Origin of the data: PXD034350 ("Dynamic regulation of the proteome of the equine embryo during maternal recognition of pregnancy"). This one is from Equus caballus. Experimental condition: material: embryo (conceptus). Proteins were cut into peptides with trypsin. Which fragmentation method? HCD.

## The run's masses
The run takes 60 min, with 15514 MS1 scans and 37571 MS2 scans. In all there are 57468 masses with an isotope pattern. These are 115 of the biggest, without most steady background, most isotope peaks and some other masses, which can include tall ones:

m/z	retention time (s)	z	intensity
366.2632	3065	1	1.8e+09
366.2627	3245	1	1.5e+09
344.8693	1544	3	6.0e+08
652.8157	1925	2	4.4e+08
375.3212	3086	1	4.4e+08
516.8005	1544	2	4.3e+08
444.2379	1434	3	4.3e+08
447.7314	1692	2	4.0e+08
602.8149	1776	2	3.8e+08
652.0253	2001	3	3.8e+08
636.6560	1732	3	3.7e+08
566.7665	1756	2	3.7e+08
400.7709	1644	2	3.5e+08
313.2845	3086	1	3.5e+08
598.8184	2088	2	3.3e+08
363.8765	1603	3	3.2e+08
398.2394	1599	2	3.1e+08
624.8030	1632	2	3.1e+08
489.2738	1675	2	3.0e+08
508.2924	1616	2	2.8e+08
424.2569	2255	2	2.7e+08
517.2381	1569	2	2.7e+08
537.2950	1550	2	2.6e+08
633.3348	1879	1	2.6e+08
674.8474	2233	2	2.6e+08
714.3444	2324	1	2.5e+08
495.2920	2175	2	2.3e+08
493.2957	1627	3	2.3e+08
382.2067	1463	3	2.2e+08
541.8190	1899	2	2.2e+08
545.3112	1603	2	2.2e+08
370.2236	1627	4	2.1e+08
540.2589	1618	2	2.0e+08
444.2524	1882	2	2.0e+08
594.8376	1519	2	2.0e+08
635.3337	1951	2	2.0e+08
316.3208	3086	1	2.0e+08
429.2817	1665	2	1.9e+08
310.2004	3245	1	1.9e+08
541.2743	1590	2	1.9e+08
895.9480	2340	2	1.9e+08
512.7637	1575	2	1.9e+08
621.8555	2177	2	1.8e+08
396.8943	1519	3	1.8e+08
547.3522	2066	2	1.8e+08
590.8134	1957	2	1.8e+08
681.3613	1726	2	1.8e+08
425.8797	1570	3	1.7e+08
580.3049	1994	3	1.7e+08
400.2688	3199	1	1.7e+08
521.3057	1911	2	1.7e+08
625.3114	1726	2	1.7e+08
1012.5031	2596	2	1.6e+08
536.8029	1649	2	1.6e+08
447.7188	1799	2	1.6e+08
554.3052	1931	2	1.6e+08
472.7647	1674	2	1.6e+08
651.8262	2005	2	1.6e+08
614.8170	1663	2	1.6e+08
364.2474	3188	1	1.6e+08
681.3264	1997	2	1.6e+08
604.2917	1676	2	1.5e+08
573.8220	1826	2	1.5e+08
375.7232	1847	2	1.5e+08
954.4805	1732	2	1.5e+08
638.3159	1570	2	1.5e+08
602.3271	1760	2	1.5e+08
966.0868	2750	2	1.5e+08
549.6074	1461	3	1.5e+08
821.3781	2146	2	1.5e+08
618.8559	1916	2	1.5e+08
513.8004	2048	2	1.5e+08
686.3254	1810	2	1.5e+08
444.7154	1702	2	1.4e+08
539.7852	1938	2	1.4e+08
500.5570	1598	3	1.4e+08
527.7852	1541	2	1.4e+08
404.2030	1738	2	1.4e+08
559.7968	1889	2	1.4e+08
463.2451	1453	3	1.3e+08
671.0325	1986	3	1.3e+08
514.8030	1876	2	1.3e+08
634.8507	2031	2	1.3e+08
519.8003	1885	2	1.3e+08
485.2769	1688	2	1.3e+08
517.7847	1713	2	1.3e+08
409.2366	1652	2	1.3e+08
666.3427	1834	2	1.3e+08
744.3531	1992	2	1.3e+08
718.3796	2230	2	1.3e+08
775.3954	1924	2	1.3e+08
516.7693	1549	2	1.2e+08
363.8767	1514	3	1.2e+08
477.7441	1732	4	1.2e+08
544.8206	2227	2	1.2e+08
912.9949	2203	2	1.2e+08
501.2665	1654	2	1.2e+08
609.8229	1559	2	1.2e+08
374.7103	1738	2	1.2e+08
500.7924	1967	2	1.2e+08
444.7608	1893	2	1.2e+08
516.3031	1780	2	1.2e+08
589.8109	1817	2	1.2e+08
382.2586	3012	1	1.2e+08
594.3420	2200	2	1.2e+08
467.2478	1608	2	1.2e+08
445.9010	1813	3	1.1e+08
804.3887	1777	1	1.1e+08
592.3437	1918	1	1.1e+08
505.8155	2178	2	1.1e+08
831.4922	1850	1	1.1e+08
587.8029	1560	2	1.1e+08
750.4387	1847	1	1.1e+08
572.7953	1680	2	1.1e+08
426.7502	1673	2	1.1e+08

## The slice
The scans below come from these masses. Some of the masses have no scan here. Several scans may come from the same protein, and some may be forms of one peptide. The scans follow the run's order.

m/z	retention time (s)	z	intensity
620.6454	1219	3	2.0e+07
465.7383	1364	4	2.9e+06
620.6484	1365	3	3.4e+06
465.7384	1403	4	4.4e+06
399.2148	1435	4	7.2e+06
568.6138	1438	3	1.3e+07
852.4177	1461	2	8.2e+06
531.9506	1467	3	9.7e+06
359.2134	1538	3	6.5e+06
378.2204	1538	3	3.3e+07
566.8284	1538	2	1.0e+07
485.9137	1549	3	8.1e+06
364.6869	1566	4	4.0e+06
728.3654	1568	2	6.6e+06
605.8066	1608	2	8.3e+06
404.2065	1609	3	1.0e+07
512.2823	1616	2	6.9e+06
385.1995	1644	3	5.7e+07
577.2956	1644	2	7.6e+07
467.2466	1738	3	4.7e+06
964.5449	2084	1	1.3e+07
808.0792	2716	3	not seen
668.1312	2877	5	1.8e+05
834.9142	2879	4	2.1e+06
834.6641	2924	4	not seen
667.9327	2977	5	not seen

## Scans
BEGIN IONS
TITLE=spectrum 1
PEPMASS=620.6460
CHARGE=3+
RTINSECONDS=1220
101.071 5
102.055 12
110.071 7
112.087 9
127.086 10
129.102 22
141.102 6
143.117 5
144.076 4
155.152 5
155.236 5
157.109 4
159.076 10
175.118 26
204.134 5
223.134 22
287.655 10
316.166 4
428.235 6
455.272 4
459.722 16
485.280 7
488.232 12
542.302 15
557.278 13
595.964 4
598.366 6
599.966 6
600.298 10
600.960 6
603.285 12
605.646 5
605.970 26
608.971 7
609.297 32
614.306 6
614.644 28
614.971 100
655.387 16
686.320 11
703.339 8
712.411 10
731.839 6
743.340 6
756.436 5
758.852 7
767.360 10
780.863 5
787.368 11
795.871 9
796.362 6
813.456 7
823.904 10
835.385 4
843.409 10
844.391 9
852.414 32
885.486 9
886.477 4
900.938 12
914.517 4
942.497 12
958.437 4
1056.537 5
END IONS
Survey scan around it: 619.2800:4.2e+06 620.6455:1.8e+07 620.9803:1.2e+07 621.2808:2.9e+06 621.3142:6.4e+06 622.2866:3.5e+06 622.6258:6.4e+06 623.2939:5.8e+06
Leading candidate: RLQSIGTE[+57.0215]NTEENRR, probability 30%; alternatively [+57.0215]-RLQSIGTENTEENRR, probability 25%
The fragments leave the site open.
Source protein: Fructose-bisphosphate aldolase (ALDOA, A0A3Q2L254), if the peptide is right
Fragment assignments, taking the likeliest candidate: 101.071 is imm. Q | 102.055 is imm. E | 112.087 is imm. R-NH3 | 127.086 is b2-NH3++ | 157.109 is y1-H2O | 159.076 is internal GT | 175.118 is y1 | 223.134 is y3++ | 287.655 is y4++ | 428.235 is y3-NH3 | 459.722 is y7++ | 485.280 is b4 | 488.232 is y12+++ | 557.278 is y4-NH3 | 598.366 is b5 | 614.644 is prec-H2O+++ | 614.971 is prec-NH3+++ | 655.387 is b6 | 686.320 is y5-NH3 | 703.339 is y5 | 731.839 is y12++ | 756.436 is b7 | 787.368 is y6-NH3 | 795.871 is y13++ | 843.409 is b14++ | 852.414 is y14++ | 942.497 is b8 | 1056.537 is b9

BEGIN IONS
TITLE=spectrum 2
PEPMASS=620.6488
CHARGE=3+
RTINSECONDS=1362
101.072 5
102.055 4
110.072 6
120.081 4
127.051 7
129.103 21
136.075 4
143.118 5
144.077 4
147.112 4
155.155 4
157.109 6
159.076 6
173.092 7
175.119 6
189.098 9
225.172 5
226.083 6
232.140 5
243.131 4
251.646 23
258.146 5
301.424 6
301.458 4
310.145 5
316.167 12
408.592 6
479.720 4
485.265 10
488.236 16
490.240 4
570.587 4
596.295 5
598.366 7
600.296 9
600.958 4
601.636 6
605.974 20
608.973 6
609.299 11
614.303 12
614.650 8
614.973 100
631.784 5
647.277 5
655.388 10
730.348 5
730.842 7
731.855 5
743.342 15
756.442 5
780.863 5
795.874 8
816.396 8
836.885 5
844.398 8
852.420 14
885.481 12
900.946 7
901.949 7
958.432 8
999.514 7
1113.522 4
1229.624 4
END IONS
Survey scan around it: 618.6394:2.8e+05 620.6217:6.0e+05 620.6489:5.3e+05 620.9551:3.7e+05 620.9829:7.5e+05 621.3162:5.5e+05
Leading candidate: not identified

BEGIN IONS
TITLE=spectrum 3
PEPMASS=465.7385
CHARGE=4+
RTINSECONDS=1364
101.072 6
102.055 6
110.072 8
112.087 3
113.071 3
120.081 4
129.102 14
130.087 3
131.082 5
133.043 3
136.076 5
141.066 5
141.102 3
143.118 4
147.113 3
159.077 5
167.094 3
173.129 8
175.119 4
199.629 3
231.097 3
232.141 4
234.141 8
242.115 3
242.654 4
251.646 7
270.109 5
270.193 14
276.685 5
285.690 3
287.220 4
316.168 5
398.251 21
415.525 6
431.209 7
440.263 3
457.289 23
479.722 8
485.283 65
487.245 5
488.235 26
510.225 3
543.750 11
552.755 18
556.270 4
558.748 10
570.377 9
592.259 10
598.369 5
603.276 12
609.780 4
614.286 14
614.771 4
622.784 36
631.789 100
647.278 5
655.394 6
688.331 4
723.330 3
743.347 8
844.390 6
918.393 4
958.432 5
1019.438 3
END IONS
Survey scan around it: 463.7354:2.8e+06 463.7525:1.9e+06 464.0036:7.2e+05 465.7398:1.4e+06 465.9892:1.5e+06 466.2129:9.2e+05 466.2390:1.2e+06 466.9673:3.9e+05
Leading candidate: no reliable match

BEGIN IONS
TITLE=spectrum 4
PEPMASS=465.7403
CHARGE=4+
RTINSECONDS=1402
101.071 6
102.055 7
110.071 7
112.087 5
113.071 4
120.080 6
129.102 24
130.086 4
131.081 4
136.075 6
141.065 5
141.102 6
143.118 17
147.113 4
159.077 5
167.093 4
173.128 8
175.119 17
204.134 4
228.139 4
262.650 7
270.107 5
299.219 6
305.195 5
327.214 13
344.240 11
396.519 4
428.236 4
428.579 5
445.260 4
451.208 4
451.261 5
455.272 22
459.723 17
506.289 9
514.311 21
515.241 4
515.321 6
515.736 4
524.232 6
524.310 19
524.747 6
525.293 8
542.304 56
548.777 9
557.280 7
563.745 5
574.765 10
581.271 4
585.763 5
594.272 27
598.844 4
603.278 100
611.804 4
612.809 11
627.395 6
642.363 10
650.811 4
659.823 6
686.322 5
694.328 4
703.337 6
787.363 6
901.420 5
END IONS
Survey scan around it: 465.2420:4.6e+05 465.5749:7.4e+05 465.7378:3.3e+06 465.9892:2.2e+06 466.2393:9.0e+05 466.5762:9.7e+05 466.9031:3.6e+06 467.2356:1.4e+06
Leading candidate: [+57.0215]-RLQSIGTENTEENRR, probability 70%
Source protein: Fructose-bisphosphate aldolase (ALDOA, A0A3Q2L254), if the peptide is right
Fragment assignments: 101.071 is imm. Q | 102.055 is imm. E | 112.087 is imm. R-NH3 | 131.081 is internal GT-CO | 141.065 is internal GT-H2O | 159.077 is internal GT | 175.119 is y1 | 228.139 is b3++ | 262.650 is b4-H2O++ | 299.219 is a2 | 327.214 is b2 | 428.236 is y3-NH3 | 445.260 is y3 | 451.208 is y7-NH3++ | 455.272 is b3 | 459.723 is y7++ | 514.311 is a4 | 515.241 is y8-H2O++ | 515.736 is y8-NH3++ | 542.304 is b4 | 557.280 is y4-NH3 | 574.765 is y9++ | 594.272 is y10-H2O++ | 603.278 is y10++ | 650.811 is y11-H2O++ | 659.823 is y11++ | 686.322 is y5-NH3 | 694.328 is y12-H2O++ | 787.363 is y6-NH3 | 901.420 is y7-NH3

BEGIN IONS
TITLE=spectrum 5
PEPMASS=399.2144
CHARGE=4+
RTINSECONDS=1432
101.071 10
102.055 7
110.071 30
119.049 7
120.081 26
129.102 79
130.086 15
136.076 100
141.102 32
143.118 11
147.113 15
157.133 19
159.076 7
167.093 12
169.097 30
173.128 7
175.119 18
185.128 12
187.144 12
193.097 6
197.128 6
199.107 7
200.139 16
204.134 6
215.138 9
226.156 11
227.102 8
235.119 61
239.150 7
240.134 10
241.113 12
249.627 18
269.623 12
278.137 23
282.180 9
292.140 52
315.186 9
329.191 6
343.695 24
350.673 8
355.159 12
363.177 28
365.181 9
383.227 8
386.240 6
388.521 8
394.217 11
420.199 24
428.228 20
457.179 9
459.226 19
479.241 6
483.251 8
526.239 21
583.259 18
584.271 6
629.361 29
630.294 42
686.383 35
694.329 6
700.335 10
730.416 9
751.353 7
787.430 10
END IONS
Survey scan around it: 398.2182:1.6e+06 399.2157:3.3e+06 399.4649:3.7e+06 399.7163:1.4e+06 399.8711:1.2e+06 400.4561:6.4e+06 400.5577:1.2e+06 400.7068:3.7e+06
Leading candidate: PHQYPALTPE[+57.0215]QKK, probability 70%
Source protein: Fructose-bisphosphate aldolase (ALDOA, A0A3Q2L254), if the peptide is right
Fragment assignments: 101.071 is imm. Q | 110.071 is imm. H | 129.102 is y1-H2O | 130.086 is y1-NH3 | 136.076 is imm. Y | 147.113 is y1 | 235.119 is b2 | 282.180 is internal PAL | 343.695 is y5++ | 363.177 is b3 | 383.227 is internal PALT | 386.240 is y3-NH3 | 394.217 is y6++ | 483.251 is b12+++ | 526.239 is b4 | 686.383 is y5 | 694.329 is b6 | 787.430 is y6

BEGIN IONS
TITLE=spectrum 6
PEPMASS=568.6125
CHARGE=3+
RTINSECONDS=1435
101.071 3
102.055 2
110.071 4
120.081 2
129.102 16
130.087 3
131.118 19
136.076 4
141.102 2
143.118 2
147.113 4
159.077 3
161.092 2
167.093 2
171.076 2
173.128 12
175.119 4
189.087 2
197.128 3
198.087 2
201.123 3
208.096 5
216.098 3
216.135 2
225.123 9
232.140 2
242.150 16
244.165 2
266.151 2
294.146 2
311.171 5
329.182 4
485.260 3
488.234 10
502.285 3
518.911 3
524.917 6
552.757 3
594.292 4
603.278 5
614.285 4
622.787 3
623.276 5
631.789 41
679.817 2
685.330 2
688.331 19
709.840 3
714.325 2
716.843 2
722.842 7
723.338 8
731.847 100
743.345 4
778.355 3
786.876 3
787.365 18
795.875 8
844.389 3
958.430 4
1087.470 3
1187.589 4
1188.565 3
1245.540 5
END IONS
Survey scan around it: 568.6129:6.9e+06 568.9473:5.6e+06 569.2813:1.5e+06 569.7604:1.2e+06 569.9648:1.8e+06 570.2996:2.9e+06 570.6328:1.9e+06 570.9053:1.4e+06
Leading candidate: LQSIGTENTEE[+57.0215]NRR, probability 15%; alternatively LQSIGTENTE[+57.0215]ENRR, probability 15%
The fragments leave the site open.
Source protein: Fructose-bisphosphate aldolase (ALDOA, A0A3Q2L254), if the peptide is right
Fragment assignments, taking the likeliest candidate: 101.071 is imm. Q | 102.055 is imm. E | 159.077 is internal GT | 173.128 is internal SI-CO | 175.119 is y1 | 198.087 is internal QS-H2O | 201.123 is internal SI | 216.098 is internal QS | 225.123 is b2-NH3 | 242.150 is b2 | 311.171 is b3-H2O | 329.182 is b3 | 488.234 is y7++ | 552.757 is y8++ | 603.278 is y9++ | 622.787 is y10-H2O++ | 623.276 is y10-NH3++ | 631.789 is y10++ | 679.817 is y11-NH3++ | 688.331 is y11++ | 722.842 is y12-H2O++ | 723.338 is y12-NH3++ | 731.847 is y12++ | 743.345 is y5-NH3 | 786.876 is y13-H2O++ | 787.365 is y13-NH3++ | 795.875 is y13++ | 844.389 is y6-NH3 | 958.430 is y7-NH3 | 1087.470 is y8-NH3 | 1245.540 is y10-NH3

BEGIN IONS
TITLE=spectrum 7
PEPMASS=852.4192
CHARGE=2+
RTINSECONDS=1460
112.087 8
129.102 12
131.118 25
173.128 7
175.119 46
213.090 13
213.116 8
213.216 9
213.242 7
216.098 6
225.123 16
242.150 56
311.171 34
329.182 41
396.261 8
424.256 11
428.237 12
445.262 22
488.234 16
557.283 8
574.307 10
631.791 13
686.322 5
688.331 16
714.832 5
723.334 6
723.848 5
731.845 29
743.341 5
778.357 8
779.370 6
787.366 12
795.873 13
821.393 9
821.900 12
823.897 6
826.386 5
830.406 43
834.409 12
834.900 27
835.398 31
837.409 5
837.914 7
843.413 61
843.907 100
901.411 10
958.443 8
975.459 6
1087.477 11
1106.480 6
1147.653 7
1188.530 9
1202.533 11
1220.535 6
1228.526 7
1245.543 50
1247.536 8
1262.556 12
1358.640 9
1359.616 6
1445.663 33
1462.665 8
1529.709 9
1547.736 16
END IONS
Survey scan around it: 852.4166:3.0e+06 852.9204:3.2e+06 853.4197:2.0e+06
Leading candidate: LQSIGTENTE[+57.0215]ENRR, probability 50%; alternatively LQSIGTE[+57.0215]NTEENRR, probability 15%
The fragments leave the site open.
Source protein: Fructose-bisphosphate aldolase (ALDOA, A0A3Q2L254), if the peptide is right
Fragment assignments, taking the likeliest candidate: 112.087 is imm. R-NH3 | 175.119 is y1 | 216.098 is internal QS | 225.123 is b2-NH3 | 242.150 is b2 | 311.171 is b3-H2O | 329.182 is b3 | 424.256 is b4-H2O | 428.237 is y3-NH3 | 445.262 is y3 | 488.234 is y7++ | 557.283 is y4-NH3 | 574.307 is y4 | 631.791 is y10++ | 688.331 is y11++ | 723.334 is y12-NH3++ | 731.845 is y12++ | 743.341 is y5-NH3 | 787.366 is y13-NH3++ | 795.873 is y13++ | 826.386 is b8-NH3 | 843.413 is b8 | 843.907 is prec-NH3++ | 958.443 is y7-NH3 | 975.459 is y7 | 1087.477 is y8-NH3 | 1188.530 is y9-NH3 | 1245.543 is y10-NH3 | 1262.556 is y10 | 1358.640 is y11-NH3 | 1445.663 is y12-NH3 | 1462.665 is y12 | 1529.709 is b13

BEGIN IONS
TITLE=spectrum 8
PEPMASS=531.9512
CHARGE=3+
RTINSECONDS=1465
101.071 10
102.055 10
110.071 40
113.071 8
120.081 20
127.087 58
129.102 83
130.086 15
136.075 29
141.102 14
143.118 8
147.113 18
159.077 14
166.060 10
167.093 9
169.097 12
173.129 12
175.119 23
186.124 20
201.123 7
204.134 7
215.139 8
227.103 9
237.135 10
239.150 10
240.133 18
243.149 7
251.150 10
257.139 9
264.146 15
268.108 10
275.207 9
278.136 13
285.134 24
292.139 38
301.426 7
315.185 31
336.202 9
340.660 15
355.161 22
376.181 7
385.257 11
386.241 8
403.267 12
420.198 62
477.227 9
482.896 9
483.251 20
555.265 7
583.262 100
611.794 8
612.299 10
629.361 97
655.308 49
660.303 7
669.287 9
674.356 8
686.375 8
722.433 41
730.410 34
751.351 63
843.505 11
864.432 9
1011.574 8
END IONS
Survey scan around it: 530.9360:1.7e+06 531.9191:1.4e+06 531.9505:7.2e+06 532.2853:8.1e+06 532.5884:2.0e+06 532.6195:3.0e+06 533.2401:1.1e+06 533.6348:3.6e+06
Leading candidate: [+57.0215]-PHQYPALTPEQKK, probability 50%; alternatively PH[+57.0215]QYPALTPEQKK, probability 20%
The fragments leave the site open.
Source protein: Fructose-bisphosphate aldolase (ALDOA, A0A3Q2L254), if the peptide is right
Fragment assignments, taking the likeliest candidate: 101.071 is imm. Q | 102.055 is imm. E | 110.071 is imm. H | 127.087 is a1 | 129.102 is y1-H2O | 130.086 is y1-NH3 | 136.075 is imm. Y | 141.102 is internal PA-CO | 147.113 is y1 | 169.097 is internal PA | 215.139 is internal LT | 227.103 is internal PE | 264.146 is a2 | 275.207 is y2 | 292.139 is b2 | 315.185 is y5++ | 340.660 is b5++ | 355.161 is internal PEQ | 376.181 is b6++ | 385.257 is y3-H2O | 386.241 is y3-NH3 | 403.267 is y3 | 420.198 is b3 | 483.251 is b8++ | 555.265 is a4 | 583.262 is b4 | 629.361 is y5 | 730.410 is y6 | 751.351 is b6 | 864.432 is b7 | 1011.574 is y9

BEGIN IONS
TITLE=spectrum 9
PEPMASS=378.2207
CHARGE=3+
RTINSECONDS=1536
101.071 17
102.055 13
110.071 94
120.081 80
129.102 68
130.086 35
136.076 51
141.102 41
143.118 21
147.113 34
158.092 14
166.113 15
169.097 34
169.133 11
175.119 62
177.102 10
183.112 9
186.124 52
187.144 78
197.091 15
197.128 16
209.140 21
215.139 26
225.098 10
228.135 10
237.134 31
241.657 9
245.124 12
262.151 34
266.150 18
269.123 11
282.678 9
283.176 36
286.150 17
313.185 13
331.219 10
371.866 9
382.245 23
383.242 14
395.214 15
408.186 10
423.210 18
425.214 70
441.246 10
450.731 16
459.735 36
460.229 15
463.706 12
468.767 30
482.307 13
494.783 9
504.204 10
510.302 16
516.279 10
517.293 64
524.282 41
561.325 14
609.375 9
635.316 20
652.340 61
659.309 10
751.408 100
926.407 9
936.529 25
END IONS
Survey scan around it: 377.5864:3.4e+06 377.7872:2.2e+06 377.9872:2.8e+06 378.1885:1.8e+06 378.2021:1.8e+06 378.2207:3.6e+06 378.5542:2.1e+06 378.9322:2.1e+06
Leading candidate: VPK[+57.0215]VQVYSR, probability 90%
Source protein: Beta-2-microglobulin (B2M, P30441)
Fragment assignments: 101.071 is imm. Q | 136.076 is imm. Y | 158.092 is y1-NH3 | 169.133 is a2 | 175.119 is y1 | 183.112 is b3-NH3++ | 197.128 is b2 | 245.124 is y2-NH3 | 262.151 is y2 | 382.245 is b3 | 408.186 is y3-NH3 | 425.214 is y3 | 468.767 is y7++ | 510.302 is internal PK[+57.0215]VQ | 517.293 is y8++ | 524.282 is y4 | 609.375 is b5 | 635.316 is y5-NH3 | 652.340 is y5 | 751.408 is y6 | 936.529 is y7

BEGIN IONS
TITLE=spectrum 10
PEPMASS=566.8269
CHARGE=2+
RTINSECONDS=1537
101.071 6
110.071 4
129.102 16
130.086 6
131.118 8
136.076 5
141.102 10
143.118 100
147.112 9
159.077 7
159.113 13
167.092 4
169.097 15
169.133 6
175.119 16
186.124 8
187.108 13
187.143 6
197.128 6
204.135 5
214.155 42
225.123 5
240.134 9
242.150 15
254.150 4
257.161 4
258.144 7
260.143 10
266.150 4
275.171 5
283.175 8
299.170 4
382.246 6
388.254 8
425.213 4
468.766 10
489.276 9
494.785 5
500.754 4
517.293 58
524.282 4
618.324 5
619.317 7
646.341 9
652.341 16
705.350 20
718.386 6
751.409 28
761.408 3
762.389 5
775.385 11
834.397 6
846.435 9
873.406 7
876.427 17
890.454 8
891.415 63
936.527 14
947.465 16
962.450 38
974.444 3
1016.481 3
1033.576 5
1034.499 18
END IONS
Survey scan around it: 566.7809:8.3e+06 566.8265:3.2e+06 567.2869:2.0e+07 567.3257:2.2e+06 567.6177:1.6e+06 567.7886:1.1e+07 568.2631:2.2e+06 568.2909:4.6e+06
The same neutral mass as scan 9, in a different charge state and at about the same time. The peaks in common include that scan's y1, y3, y4, y5, y6, y7, y7++ and y8++.
Leading candidate: VPK[+57.0215]VQVYSR, probability 90%
Source protein: Beta-2-microglobulin (B2M, P30441)
Fragment assignments: 101.071 is imm. Q | 136.076 is imm. Y | 169.133 is a2 | 175.119 is y1 | 197.128 is b2 | 382.246 is b3 | 425.213 is y3 | 468.766 is y7++ | 517.293 is y8++ | 524.282 is y4 | 652.341 is y5 | 751.409 is y6 | 936.527 is y7 | 1033.576 is y8

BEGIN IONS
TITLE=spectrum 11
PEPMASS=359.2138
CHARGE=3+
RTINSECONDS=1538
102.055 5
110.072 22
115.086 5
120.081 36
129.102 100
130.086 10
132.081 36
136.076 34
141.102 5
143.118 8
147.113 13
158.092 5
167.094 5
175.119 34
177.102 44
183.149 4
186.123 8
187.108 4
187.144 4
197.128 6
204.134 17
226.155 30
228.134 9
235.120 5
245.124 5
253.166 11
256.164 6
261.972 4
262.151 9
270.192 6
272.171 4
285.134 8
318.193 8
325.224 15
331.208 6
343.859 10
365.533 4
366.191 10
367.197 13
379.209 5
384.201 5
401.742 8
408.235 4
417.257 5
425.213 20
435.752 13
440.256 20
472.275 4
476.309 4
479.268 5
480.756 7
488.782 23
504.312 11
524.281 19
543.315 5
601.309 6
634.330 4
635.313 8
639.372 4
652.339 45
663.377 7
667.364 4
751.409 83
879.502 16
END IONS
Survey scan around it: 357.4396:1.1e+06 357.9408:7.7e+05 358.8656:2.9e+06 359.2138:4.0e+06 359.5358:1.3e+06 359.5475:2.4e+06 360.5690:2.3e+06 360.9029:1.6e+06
Relative to scan 10, the neutral mass is about 57.02 Da lighter. Shared peaks include that scan's b2, y1, y3, y4, y5 and y6. Shifted by that mass, divided by the ion's charge: that scan's b3 to 325.224, y7 to 879.502, y7++ to 440.256, y8++ to 488.782.
Leading candidate: VPKVQVYSR, probability 99%
Source protein: Beta-2-microglobulin (B2M, P30441)
Fragment assignments: 136.076 is imm. Y | 158.092 is y1-NH3 | 175.119 is y1 | 197.128 is b2 | 204.134 is b4-NH3++ | 226.155 is internal PK | 228.134 is internal VQ | 245.124 is y2-NH3 | 262.151 is y2 | 325.224 is b3 | 425.213 is y3 | 440.256 is y7++ | 488.782 is y8++ | 524.281 is y4 | 634.330 is y5-H2O | 635.313 is y5-NH3 | 652.339 is y5 | 751.409 is y6 | 879.502 is y7

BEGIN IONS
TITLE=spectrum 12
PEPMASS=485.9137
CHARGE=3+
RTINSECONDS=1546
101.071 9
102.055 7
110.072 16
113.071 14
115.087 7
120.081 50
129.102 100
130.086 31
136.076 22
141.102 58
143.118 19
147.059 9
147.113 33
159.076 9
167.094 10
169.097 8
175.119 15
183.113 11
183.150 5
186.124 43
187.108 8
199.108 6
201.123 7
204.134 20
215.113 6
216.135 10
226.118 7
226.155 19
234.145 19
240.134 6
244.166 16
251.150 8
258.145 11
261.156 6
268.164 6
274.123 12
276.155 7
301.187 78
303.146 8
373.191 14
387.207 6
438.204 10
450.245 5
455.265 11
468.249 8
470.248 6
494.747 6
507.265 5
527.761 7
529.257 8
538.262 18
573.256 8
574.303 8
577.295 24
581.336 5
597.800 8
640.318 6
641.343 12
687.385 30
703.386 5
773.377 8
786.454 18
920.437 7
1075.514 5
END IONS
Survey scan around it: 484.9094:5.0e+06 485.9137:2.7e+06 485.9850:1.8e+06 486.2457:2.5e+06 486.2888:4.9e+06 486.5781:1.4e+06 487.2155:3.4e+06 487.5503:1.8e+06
Leading candidate: [+43.0058]-MKVDRSDLSFSK, probability 80%
Source protein: Beta-2-microglobulin (B2M, P30441), if the peptide is right
Fragment assignments: 120.081 is imm. F | 129.102 is y1-H2O | 130.086 is y1-NH3 | 147.059 is a1 | 147.113 is y1 | 216.135 is y2-H2O | 234.145 is y2 | 303.146 is b2 | 438.204 is b7++ | 468.249 is y4 | 470.248 is y8++ | 494.747 is b8++ | 527.761 is y9++ | 529.257 is b9-H2O++ | 538.262 is b9++ | 577.295 is y10++ | 641.343 is y11++ | 1075.514 is b9

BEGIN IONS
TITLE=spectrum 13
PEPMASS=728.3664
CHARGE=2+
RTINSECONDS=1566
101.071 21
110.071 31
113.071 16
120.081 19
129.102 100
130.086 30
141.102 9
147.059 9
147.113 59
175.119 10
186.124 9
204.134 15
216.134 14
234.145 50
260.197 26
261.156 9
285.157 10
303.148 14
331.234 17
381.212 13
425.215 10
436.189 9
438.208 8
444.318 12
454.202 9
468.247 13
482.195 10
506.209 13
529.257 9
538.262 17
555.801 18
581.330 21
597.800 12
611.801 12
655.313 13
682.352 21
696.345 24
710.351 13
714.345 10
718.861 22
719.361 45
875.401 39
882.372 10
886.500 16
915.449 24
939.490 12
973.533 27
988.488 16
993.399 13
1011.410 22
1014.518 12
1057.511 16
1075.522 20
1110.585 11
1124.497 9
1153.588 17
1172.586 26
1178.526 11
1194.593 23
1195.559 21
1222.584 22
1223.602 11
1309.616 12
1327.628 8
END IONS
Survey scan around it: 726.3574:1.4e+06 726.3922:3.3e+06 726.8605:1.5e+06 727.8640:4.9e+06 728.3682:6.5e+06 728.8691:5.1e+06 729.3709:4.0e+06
Leading candidate: [+43.0058]-MKVDRSDLSFSK, probability 60%; alternatively MK[+43.0058]VDRSDLSFSK, probability 30%
The fragments leave the site open.
Source protein: Beta-2-microglobulin (B2M, P30441)
Fragment assignments, taking the likeliest candidate: 120.081 is imm. F | 129.102 is y1-H2O | 130.086 is y1-NH3 | 147.059 is a1 | 147.113 is y1 | 216.134 is y2-H2O | 234.145 is y2 | 303.148 is b2 | 381.212 is y3 | 438.208 is b7++ | 468.247 is y4 | 529.257 is b9-H2O++ | 538.262 is b9++ | 581.330 is y5 | 611.801 is b10++ | 655.313 is b11++ | 696.345 is y6 | 719.361 is prec-H2O++ | 875.401 is b7 | 939.490 is y8 | 988.488 is b8 | 1057.511 is b9-H2O | 1075.522 is b9 | 1153.588 is y10 | 1194.593 is a10 | 1222.584 is b10 | 1309.616 is b11

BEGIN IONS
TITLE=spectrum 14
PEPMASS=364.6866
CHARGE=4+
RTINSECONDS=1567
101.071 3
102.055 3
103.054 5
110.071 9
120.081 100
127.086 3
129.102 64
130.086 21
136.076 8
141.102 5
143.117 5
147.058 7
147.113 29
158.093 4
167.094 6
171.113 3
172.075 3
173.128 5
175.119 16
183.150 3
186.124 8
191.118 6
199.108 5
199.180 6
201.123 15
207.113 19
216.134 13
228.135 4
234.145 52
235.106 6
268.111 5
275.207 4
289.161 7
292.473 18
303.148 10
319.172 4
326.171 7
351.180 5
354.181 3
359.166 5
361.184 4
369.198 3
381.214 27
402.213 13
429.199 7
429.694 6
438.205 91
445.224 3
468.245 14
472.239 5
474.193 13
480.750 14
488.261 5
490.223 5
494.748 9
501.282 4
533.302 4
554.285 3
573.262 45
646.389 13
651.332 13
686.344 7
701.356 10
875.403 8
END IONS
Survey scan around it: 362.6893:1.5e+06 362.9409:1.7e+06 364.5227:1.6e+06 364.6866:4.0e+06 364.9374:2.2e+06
Leading candidate: [+43.0058]-MKVDRSDLSFSK, probability 85%
Source protein: Beta-2-microglobulin (B2M, P30441)
Fragment assignments: 120.081 is imm. F | 129.102 is y1-H2O | 130.086 is y1-NH3 | 147.058 is a1 | 147.113 is y1 | 173.128 is internal LS-CO | 201.123 is internal LS | 207.113 is internal SF-CO | 216.134 is y2-H2O | 234.145 is y2 | 235.106 is internal SF | 292.473 is b7+++ | 303.148 is b2 | 359.166 is internal DRS | 381.214 is y3 | 402.213 is b3 | 429.199 is b7-H2O++ | 429.694 is b7-NH3++ | 438.205 is b7++ | 468.245 is y4 | 474.193 is internal DRSD | 494.748 is b8++ | 875.403 is b7

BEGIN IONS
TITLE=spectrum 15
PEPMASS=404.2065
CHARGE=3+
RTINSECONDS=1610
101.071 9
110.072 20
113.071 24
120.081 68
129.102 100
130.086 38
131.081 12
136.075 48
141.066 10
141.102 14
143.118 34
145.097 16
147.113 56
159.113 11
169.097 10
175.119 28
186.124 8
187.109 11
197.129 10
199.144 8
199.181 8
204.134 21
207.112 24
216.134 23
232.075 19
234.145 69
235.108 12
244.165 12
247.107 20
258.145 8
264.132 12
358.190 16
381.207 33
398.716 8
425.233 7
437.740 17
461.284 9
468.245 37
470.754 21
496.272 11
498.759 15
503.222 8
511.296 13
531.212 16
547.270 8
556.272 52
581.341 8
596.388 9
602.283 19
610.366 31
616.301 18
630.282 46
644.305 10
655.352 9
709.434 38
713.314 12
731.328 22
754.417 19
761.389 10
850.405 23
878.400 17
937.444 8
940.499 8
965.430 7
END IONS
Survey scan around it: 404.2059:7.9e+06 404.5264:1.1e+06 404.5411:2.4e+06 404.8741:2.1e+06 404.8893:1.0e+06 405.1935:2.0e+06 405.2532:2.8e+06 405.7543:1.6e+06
Relative to scan 14, the neutral mass is about 245.12 Da lighter. Recurring here: scan 14's y1, y2 and y4. Shifted by that mass: scan 14's b7 to 630.282 (b5 here).
Leading candidate: VDRSD[+57.0215]LSFSK, probability 65%; alternatively VD[+57.0215]RSDLSFSK, probability 5%
The fragments leave the site open.
Source protein: Beta-2-microglobulin (B2M, P30441), if the peptide is right
Fragment assignments, taking the likeliest candidate: 120.081 is imm. F | 129.102 is y1-H2O | 130.086 is y1-NH3 | 147.113 is y1 | 187.109 is a2 | 216.134 is y2-H2O | 234.145 is y2 | 468.245 is y4 | 498.759 is y8++ | 531.212 is internal DRSD[+57.0215] | 547.270 is y9-H2O++ | 556.272 is y9++ | 630.282 is b5

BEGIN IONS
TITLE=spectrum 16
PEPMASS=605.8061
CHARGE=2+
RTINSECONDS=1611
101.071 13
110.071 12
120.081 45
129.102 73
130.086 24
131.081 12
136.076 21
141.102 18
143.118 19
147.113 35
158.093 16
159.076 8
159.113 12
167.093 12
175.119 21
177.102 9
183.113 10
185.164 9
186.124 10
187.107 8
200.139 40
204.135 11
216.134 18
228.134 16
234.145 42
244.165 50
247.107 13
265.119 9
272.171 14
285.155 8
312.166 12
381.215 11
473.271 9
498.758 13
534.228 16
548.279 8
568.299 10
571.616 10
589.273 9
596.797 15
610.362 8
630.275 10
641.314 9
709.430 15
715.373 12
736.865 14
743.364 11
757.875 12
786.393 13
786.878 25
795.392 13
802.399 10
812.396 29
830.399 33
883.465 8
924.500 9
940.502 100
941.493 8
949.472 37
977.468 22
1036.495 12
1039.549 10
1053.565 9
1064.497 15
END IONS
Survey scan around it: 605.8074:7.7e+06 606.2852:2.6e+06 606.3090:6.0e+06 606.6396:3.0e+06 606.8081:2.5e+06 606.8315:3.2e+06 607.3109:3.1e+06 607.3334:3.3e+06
Relative to scan 14, the neutral mass is about 245.12 Da lighter. The peaks in common include scan 14's y1, y2 and y3. Shifted by that mass: that scan's b7 to 630.275 (b5 here).
Leading candidate: VDRSD[+57.0215]LSFSK, probability 65%
Source protein: Beta-2-microglobulin (B2M, P30441), if the peptide is right
Fragment assignments: 120.081 is imm. F | 129.102 is y1-H2O | 130.086 is y1-NH3 | 147.113 is y1 | 187.107 is a2 | 216.134 is y2-H2O | 234.145 is y2 | 381.215 is y3 | 498.758 is y8++ | 596.797 is prec-H2O++ | 630.275 is b5 | 715.373 is a6 | 743.364 is b6 | 802.399 is a7 | 812.396 is b7-H2O | 830.399 is b7 | 949.472 is a8 | 977.468 is b8 | 1064.497 is b9

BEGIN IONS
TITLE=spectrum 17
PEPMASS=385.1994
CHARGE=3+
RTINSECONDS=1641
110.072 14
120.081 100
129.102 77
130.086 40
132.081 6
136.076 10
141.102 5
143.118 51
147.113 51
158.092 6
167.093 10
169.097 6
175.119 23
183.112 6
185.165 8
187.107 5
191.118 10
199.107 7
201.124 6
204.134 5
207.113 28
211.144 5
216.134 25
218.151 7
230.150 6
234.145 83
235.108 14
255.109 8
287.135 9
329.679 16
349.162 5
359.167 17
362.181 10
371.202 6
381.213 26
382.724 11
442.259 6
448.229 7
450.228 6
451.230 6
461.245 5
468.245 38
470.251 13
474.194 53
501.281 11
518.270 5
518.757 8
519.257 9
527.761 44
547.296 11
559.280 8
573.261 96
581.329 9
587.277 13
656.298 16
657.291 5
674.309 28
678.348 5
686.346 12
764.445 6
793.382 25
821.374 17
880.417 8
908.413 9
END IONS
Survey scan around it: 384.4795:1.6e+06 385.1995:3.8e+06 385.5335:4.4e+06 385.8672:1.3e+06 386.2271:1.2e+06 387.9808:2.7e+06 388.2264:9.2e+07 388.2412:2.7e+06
Relative to scan 14, this peptide measures about 302.14 Da lighter. Shared peaks include that scan's y1, y2, y3 and y4. Shifted by that mass, divided by the ion's charge: scan 14's b7 to 573.261 (b5 here), b7++ to 287.135 (b5++ here).
Leading candidate: VDRSDLSFSK, probability 99%
Source protein: Beta-2-microglobulin (B2M, P30441)
Fragment assignments: 120.081 is imm. F | 129.102 is y1-H2O | 130.086 is y1-NH3 | 147.113 is y1 | 183.112 is internal LS-H2O | 187.107 is a2 | 201.124 is internal LS | 207.113 is internal SF-CO | 216.134 is y2-H2O | 234.145 is y2 | 235.108 is internal SF | 287.135 is b5++ | 359.167 is internal DRS | 371.202 is b3 | 381.213 is y3 | 461.245 is y8-H2O++ | 468.245 is y4 | 470.251 is y8++ | 474.194 is internal DRSD | 518.757 is y9-H2O++ | 519.257 is y9-H2O++ isotope | 527.761 is y9++ | 573.261 is b5 | 581.329 is y5 | 678.348 is y6-H2O | 686.346 is b6

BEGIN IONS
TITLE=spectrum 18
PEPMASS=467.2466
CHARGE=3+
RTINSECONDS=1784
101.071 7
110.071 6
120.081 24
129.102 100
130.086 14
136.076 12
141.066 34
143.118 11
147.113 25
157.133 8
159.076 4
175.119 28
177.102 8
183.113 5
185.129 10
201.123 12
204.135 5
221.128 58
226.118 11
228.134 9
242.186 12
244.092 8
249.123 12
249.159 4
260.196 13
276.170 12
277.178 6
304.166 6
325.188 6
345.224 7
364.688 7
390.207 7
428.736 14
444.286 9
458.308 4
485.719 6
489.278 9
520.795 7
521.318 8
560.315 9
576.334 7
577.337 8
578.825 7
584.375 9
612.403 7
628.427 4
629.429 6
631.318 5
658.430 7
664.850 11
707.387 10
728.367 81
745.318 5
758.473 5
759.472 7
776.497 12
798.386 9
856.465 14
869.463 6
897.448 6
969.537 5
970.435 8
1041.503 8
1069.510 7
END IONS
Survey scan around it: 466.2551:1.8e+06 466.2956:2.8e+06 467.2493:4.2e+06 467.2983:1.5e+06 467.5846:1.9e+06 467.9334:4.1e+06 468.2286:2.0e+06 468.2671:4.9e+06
Leading candidate: AD[+57.0215]DGRPFPQVIK, probability 30%; alternatively [+57.0215]-ADDGRPFPQVIK, probability 5%
The fragments leave the site open.
Source protein: Fructose-bisphosphate aldolase (ALDOA, A0A3Q2L254), if the peptide is right
Fragment assignments, taking the likeliest candidate: 101.071 is imm. Q | 120.081 is imm. F | 129.102 is y1-H2O | 130.086 is y1-NH3 | 147.113 is y1 | 242.186 is y2-H2O | 244.092 is b2 | 260.196 is y2 | 521.318 is y9++ | 578.825 is y10++ | 584.375 is y5 | 664.850 is y11++

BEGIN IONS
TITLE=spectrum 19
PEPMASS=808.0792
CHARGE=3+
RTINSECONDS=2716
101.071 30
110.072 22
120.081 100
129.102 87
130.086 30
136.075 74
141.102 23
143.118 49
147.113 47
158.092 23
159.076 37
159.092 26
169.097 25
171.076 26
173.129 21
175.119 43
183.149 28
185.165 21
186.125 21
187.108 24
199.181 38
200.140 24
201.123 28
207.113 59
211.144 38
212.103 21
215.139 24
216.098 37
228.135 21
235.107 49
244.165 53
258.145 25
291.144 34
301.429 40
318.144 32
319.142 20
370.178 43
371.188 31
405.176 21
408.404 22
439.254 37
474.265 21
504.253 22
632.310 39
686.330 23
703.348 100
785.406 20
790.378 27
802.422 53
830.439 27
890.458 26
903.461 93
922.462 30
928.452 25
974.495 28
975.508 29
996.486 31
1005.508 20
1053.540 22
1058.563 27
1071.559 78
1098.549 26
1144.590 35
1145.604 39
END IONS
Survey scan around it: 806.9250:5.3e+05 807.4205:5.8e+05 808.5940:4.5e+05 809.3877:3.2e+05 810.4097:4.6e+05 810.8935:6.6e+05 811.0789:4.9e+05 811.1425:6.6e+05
Leading candidate: AYTSPLIDLFNNPATVAQNSQR with an M+2 precursor, probability 85%
Source protein: BAR/IMD domain-containing adapter protein 2-like 1 (BAIAP2L1, F6QUR8)
Fragment assignments: 101.071 is imm. Q | 120.081 is imm. F | 136.075 is imm. Y | 158.092 is y1-NH3 | 175.119 is y1 | 207.113 is a2 | 235.107 is b2 | 318.144 is b3-H2O | 405.176 is b4-H2O | 439.254 is internal PLID | 504.253 is y4 | 632.310 is y5 | 686.330 is y6-NH3 | 703.348 is y6 | 802.422 is y7 | 903.461 is y8 | 974.495 is y9 | 1053.540 is y10-H2O | 1071.559 is y10

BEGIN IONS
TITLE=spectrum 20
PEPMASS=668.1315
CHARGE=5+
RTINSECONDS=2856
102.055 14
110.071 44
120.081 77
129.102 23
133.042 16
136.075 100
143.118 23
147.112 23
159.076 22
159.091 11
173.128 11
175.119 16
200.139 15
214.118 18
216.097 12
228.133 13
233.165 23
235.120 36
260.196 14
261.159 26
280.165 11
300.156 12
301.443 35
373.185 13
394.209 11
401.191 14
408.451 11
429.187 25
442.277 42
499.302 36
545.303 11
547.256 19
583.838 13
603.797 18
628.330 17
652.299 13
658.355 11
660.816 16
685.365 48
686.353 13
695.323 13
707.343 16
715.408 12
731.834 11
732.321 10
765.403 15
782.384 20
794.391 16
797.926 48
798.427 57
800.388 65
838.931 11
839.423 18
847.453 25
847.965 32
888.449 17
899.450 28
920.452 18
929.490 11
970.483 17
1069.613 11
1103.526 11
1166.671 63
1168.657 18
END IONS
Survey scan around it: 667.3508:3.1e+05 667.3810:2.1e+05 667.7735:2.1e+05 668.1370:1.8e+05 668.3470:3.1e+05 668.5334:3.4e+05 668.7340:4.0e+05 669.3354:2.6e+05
Leading candidate: HPAEN[+0.9840]GKPNFLNC[+57.0215]YVSGFHPPEIEIDLLK, probability 70%; alternatively HPAENGKPN[+0.9840]FLNC[+57.0215]YVSGFHPPEIEIDLLK, probability 10%
The fragments leave the site open.
Source protein: Beta-2-microglobulin (B2M, P30441), if the peptide is right
Fragment assignments, taking the likeliest candidate: 102.055 is imm. E | 110.071 is imm. H | 120.081 is imm. F | 129.102 is y1-H2O | 133.042 is imm. C(cam) | 136.075 is imm. Y | 147.112 is y1 | 235.120 is b2 | 260.196 is y2 | 429.187 is internal SGFH | 547.256 is b10++ | 583.838 is y10++ | 603.797 is b11++ | 652.299 is b12-NH3++ | 660.816 is b12++ | 731.834 is b13-H2O++ | 732.321 is b13-NH3++ | 797.926 is y14++ | 798.427 is y14++ isotope | 847.453 is y15++ | 1069.613 is y9 | 1166.671 is y10

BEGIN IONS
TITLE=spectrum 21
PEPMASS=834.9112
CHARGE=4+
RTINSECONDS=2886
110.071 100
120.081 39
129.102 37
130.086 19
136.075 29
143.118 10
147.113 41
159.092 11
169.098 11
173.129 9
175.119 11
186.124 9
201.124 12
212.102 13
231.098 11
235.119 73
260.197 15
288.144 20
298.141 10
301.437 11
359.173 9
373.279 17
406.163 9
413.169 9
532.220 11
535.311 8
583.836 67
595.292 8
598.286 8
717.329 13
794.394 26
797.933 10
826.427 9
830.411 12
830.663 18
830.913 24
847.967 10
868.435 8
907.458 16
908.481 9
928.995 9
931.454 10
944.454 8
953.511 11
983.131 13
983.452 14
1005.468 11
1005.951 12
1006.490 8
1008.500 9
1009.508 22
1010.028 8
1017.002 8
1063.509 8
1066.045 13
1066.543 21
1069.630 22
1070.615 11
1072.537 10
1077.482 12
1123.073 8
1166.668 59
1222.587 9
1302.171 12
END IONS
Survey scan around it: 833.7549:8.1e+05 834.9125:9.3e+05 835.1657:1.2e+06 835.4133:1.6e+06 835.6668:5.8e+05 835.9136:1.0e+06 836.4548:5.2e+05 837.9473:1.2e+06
Leading candidate: HPAEN[+0.9840]GKPNFLNC[+57.0215]YVSGFHPPEIEIDLLK, probability 80%
Source protein: Beta-2-microglobulin (B2M, P30441), if the peptide is right
Fragment assignments: 110.071 is imm. H | 120.081 is imm. F | 129.102 is y1-H2O | 130.086 is y1-NH3 | 136.075 is imm. Y | 147.113 is y1 | 169.098 is internal PA | 186.124 is internal GK | 212.102 is internal PN | 235.119 is b2 | 260.197 is y2 | 288.144 is b3-H2O | 298.141 is internal PAE | 359.173 is b7-H2O++ | 373.279 is y3 | 413.169 is internal PAEN[+0.9840] | 532.220 is b5-H2O | 535.311 is y9++ | 583.836 is y10++ | 595.292 is b11-NH3++ | 598.286 is internal PAEN[+0.9840]GK | 717.329 is b7-H2O | 797.933 is y14++ | 830.411 is prec-H2O++++ | 830.663 is prec-NH3++++ | 830.913 is prec-NH3++++ isotope | 928.995 is y16++ | 1077.482 is b19-NH3++ | 1166.668 is y10

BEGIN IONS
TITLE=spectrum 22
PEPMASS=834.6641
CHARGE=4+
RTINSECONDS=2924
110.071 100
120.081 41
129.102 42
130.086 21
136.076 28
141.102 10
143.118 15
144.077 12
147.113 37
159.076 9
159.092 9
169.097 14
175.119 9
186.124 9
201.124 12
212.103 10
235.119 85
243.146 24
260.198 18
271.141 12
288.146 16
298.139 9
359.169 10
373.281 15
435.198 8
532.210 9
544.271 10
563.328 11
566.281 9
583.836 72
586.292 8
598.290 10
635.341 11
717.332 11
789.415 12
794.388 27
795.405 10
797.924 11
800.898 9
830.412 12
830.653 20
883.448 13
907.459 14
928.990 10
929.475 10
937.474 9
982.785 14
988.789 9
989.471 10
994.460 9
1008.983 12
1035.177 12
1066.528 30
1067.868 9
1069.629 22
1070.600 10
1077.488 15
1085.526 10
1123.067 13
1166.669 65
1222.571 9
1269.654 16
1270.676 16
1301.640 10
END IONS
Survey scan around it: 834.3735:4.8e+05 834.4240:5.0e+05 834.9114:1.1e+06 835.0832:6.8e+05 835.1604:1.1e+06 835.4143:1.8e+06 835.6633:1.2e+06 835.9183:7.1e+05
Leading candidate: HPAENGKPNFLNC[+57.0215]YVSGFHPPEIEIDLLK, probability 90%
Source protein: Beta-2-microglobulin (B2M, P30441)
Fragment assignments: 110.071 is imm. H | 120.081 is imm. F | 129.102 is y1-H2O | 130.086 is y1-NH3 | 136.076 is imm. Y | 141.102 is internal PA-CO | 147.113 is y1 | 169.097 is internal PA | 186.124 is internal GK | 212.103 is internal PN | 235.119 is b2 | 260.198 is y2 | 288.146 is b3-H2O | 298.139 is internal PAE | 359.169 is b7-NH3++ | 373.281 is y3 | 435.198 is b4 | 532.210 is b5-NH3 | 566.281 is internal PPEIE | 583.836 is y10++ | 717.332 is b7-NH3 | 789.415 is y14-NH3++ | 797.924 is y14++ | 830.412 is prec-NH3++++ | 928.990 is y16++ | 1166.669 is y10 | 1301.640 is y22++

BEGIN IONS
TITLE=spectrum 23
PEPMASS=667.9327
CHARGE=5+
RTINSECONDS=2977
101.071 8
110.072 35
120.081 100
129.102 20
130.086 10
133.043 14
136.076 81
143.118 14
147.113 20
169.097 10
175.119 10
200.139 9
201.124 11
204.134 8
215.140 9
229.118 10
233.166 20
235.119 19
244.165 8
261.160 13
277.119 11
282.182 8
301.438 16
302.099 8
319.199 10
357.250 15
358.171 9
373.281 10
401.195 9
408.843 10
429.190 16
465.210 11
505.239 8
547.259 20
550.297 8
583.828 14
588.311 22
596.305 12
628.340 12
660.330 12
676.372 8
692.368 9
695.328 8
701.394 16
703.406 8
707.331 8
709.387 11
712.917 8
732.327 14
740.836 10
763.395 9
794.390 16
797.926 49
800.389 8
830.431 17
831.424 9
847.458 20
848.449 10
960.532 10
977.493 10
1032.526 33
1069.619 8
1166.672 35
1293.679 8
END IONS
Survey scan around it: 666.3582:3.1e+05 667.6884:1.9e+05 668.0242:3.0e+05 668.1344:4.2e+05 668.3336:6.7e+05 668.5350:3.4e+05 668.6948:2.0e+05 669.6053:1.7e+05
Same neutral mass as scan 22, in a different charge state. The peaks in common include that scan's b2, y1, y3, y10, y10++ and y14++.
Leading candidate: HPAENGKPNFLNC[+57.0215]YVSGFHPPEIEIDLLK, probability 90%
Source protein: Beta-2-microglobulin (B2M, P30441)
Fragment assignments: 110.072 is imm. H | 120.081 is imm. F | 129.102 is y1-H2O | 130.086 is y1-NH3 | 133.043 is imm. C(cam) | 136.076 is imm. Y | 147.113 is y1 | 169.097 is internal PA | 201.124 is internal ID-CO | 229.118 is internal ID | 233.166 is internal FL-CO | 235.119 is b2 | 261.160 is internal FL | 373.281 is y3 | 429.190 is internal SGFH | 583.828 is y10++ | 660.330 is b12++ | 797.926 is y14++ | 831.424 is b8 | 847.458 is y15++ | 1069.619 is y9 | 1166.672 is y10

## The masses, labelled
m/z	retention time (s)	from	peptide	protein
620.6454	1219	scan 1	RLQSIGTE[+57.0215]NTEENRR (only a guess)	ALDOA, if the peptide is right
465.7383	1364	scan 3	not assigned	-
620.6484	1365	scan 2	not assigned	-
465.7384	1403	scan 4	[+57.0215]-RLQSIGTENTEENRR (uncertain)	ALDOA, if the peptide is right
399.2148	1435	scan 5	PHQYPALTPE[+57.0215]QKK (uncertain)	ALDOA, if the peptide is right
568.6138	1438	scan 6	LQSIGTENTEE[+57.0215]NRR (only a guess)	ALDOA, if the peptide is right
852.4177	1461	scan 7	LQSIGTENTE[+57.0215]ENRR (only a guess)	ALDOA, if the peptide is right
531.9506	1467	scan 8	[+57.0215]-PHQYPALTPEQKK (uncertain)	ALDOA, if the peptide is right
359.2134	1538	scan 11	VPKVQVYSR	B2M
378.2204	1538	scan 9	VPK[+57.0215]VQVYSR	B2M
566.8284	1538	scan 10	VPK[+57.0215]VQVYSR	B2M
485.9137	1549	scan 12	[+43.0058]-MKVDRSDLSFSK (uncertain)	B2M, if the peptide is right
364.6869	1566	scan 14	[+43.0058]-MKVDRSDLSFSK	B2M
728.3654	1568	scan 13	[+43.0058]-MKVDRSDLSFSK (site uncertain)	B2M
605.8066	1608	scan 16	VDRSD[+57.0215]LSFSK (uncertain)	B2M, if the peptide is right
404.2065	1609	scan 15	VDRSD[+57.0215]LSFSK (uncertain)	B2M, if the peptide is right
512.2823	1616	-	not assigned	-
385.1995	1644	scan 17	VDRSDLSFSK	B2M
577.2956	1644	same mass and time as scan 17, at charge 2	VDRSDLSFSK	B2M
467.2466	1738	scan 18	AD[+57.0215]DGRPFPQVIK (only a guess)	ALDOA, if the peptide is right
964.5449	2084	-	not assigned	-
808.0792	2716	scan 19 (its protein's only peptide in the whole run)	AYTSPLIDLFNNPATVAQNSQR with an M+2 precursor	BAIAP2L1 (rests on one peptide)
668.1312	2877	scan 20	HPAEN[+0.9840]GKPNFLNC[+57.0215]YVSGFHPPEIEIDLLK (uncertain)	B2M, if the peptide is right
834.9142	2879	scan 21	HPAEN[+0.9840]GKPNFLNC[+57.0215]YVSGFHPPEIEIDLLK (uncertain)	B2M, if the peptide is right
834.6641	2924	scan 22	HPAENGKPNFLNC[+57.0215]YVSGFHPPEIEIDLLK	B2M
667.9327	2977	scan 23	HPAENGKPNFLNC[+57.0215]YVSGFHPPEIEIDLLK	B2M

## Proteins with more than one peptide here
- Scans 9, 10, 11, 13, 14, 17, 22 and 23: 4 peptides of Beta-2-microglobulin (B2M, P30441). These scans cover residues 24-61 and 66-77 of its 118 residues. Scans 12, 15, 16, 20 and 21 may belong here too.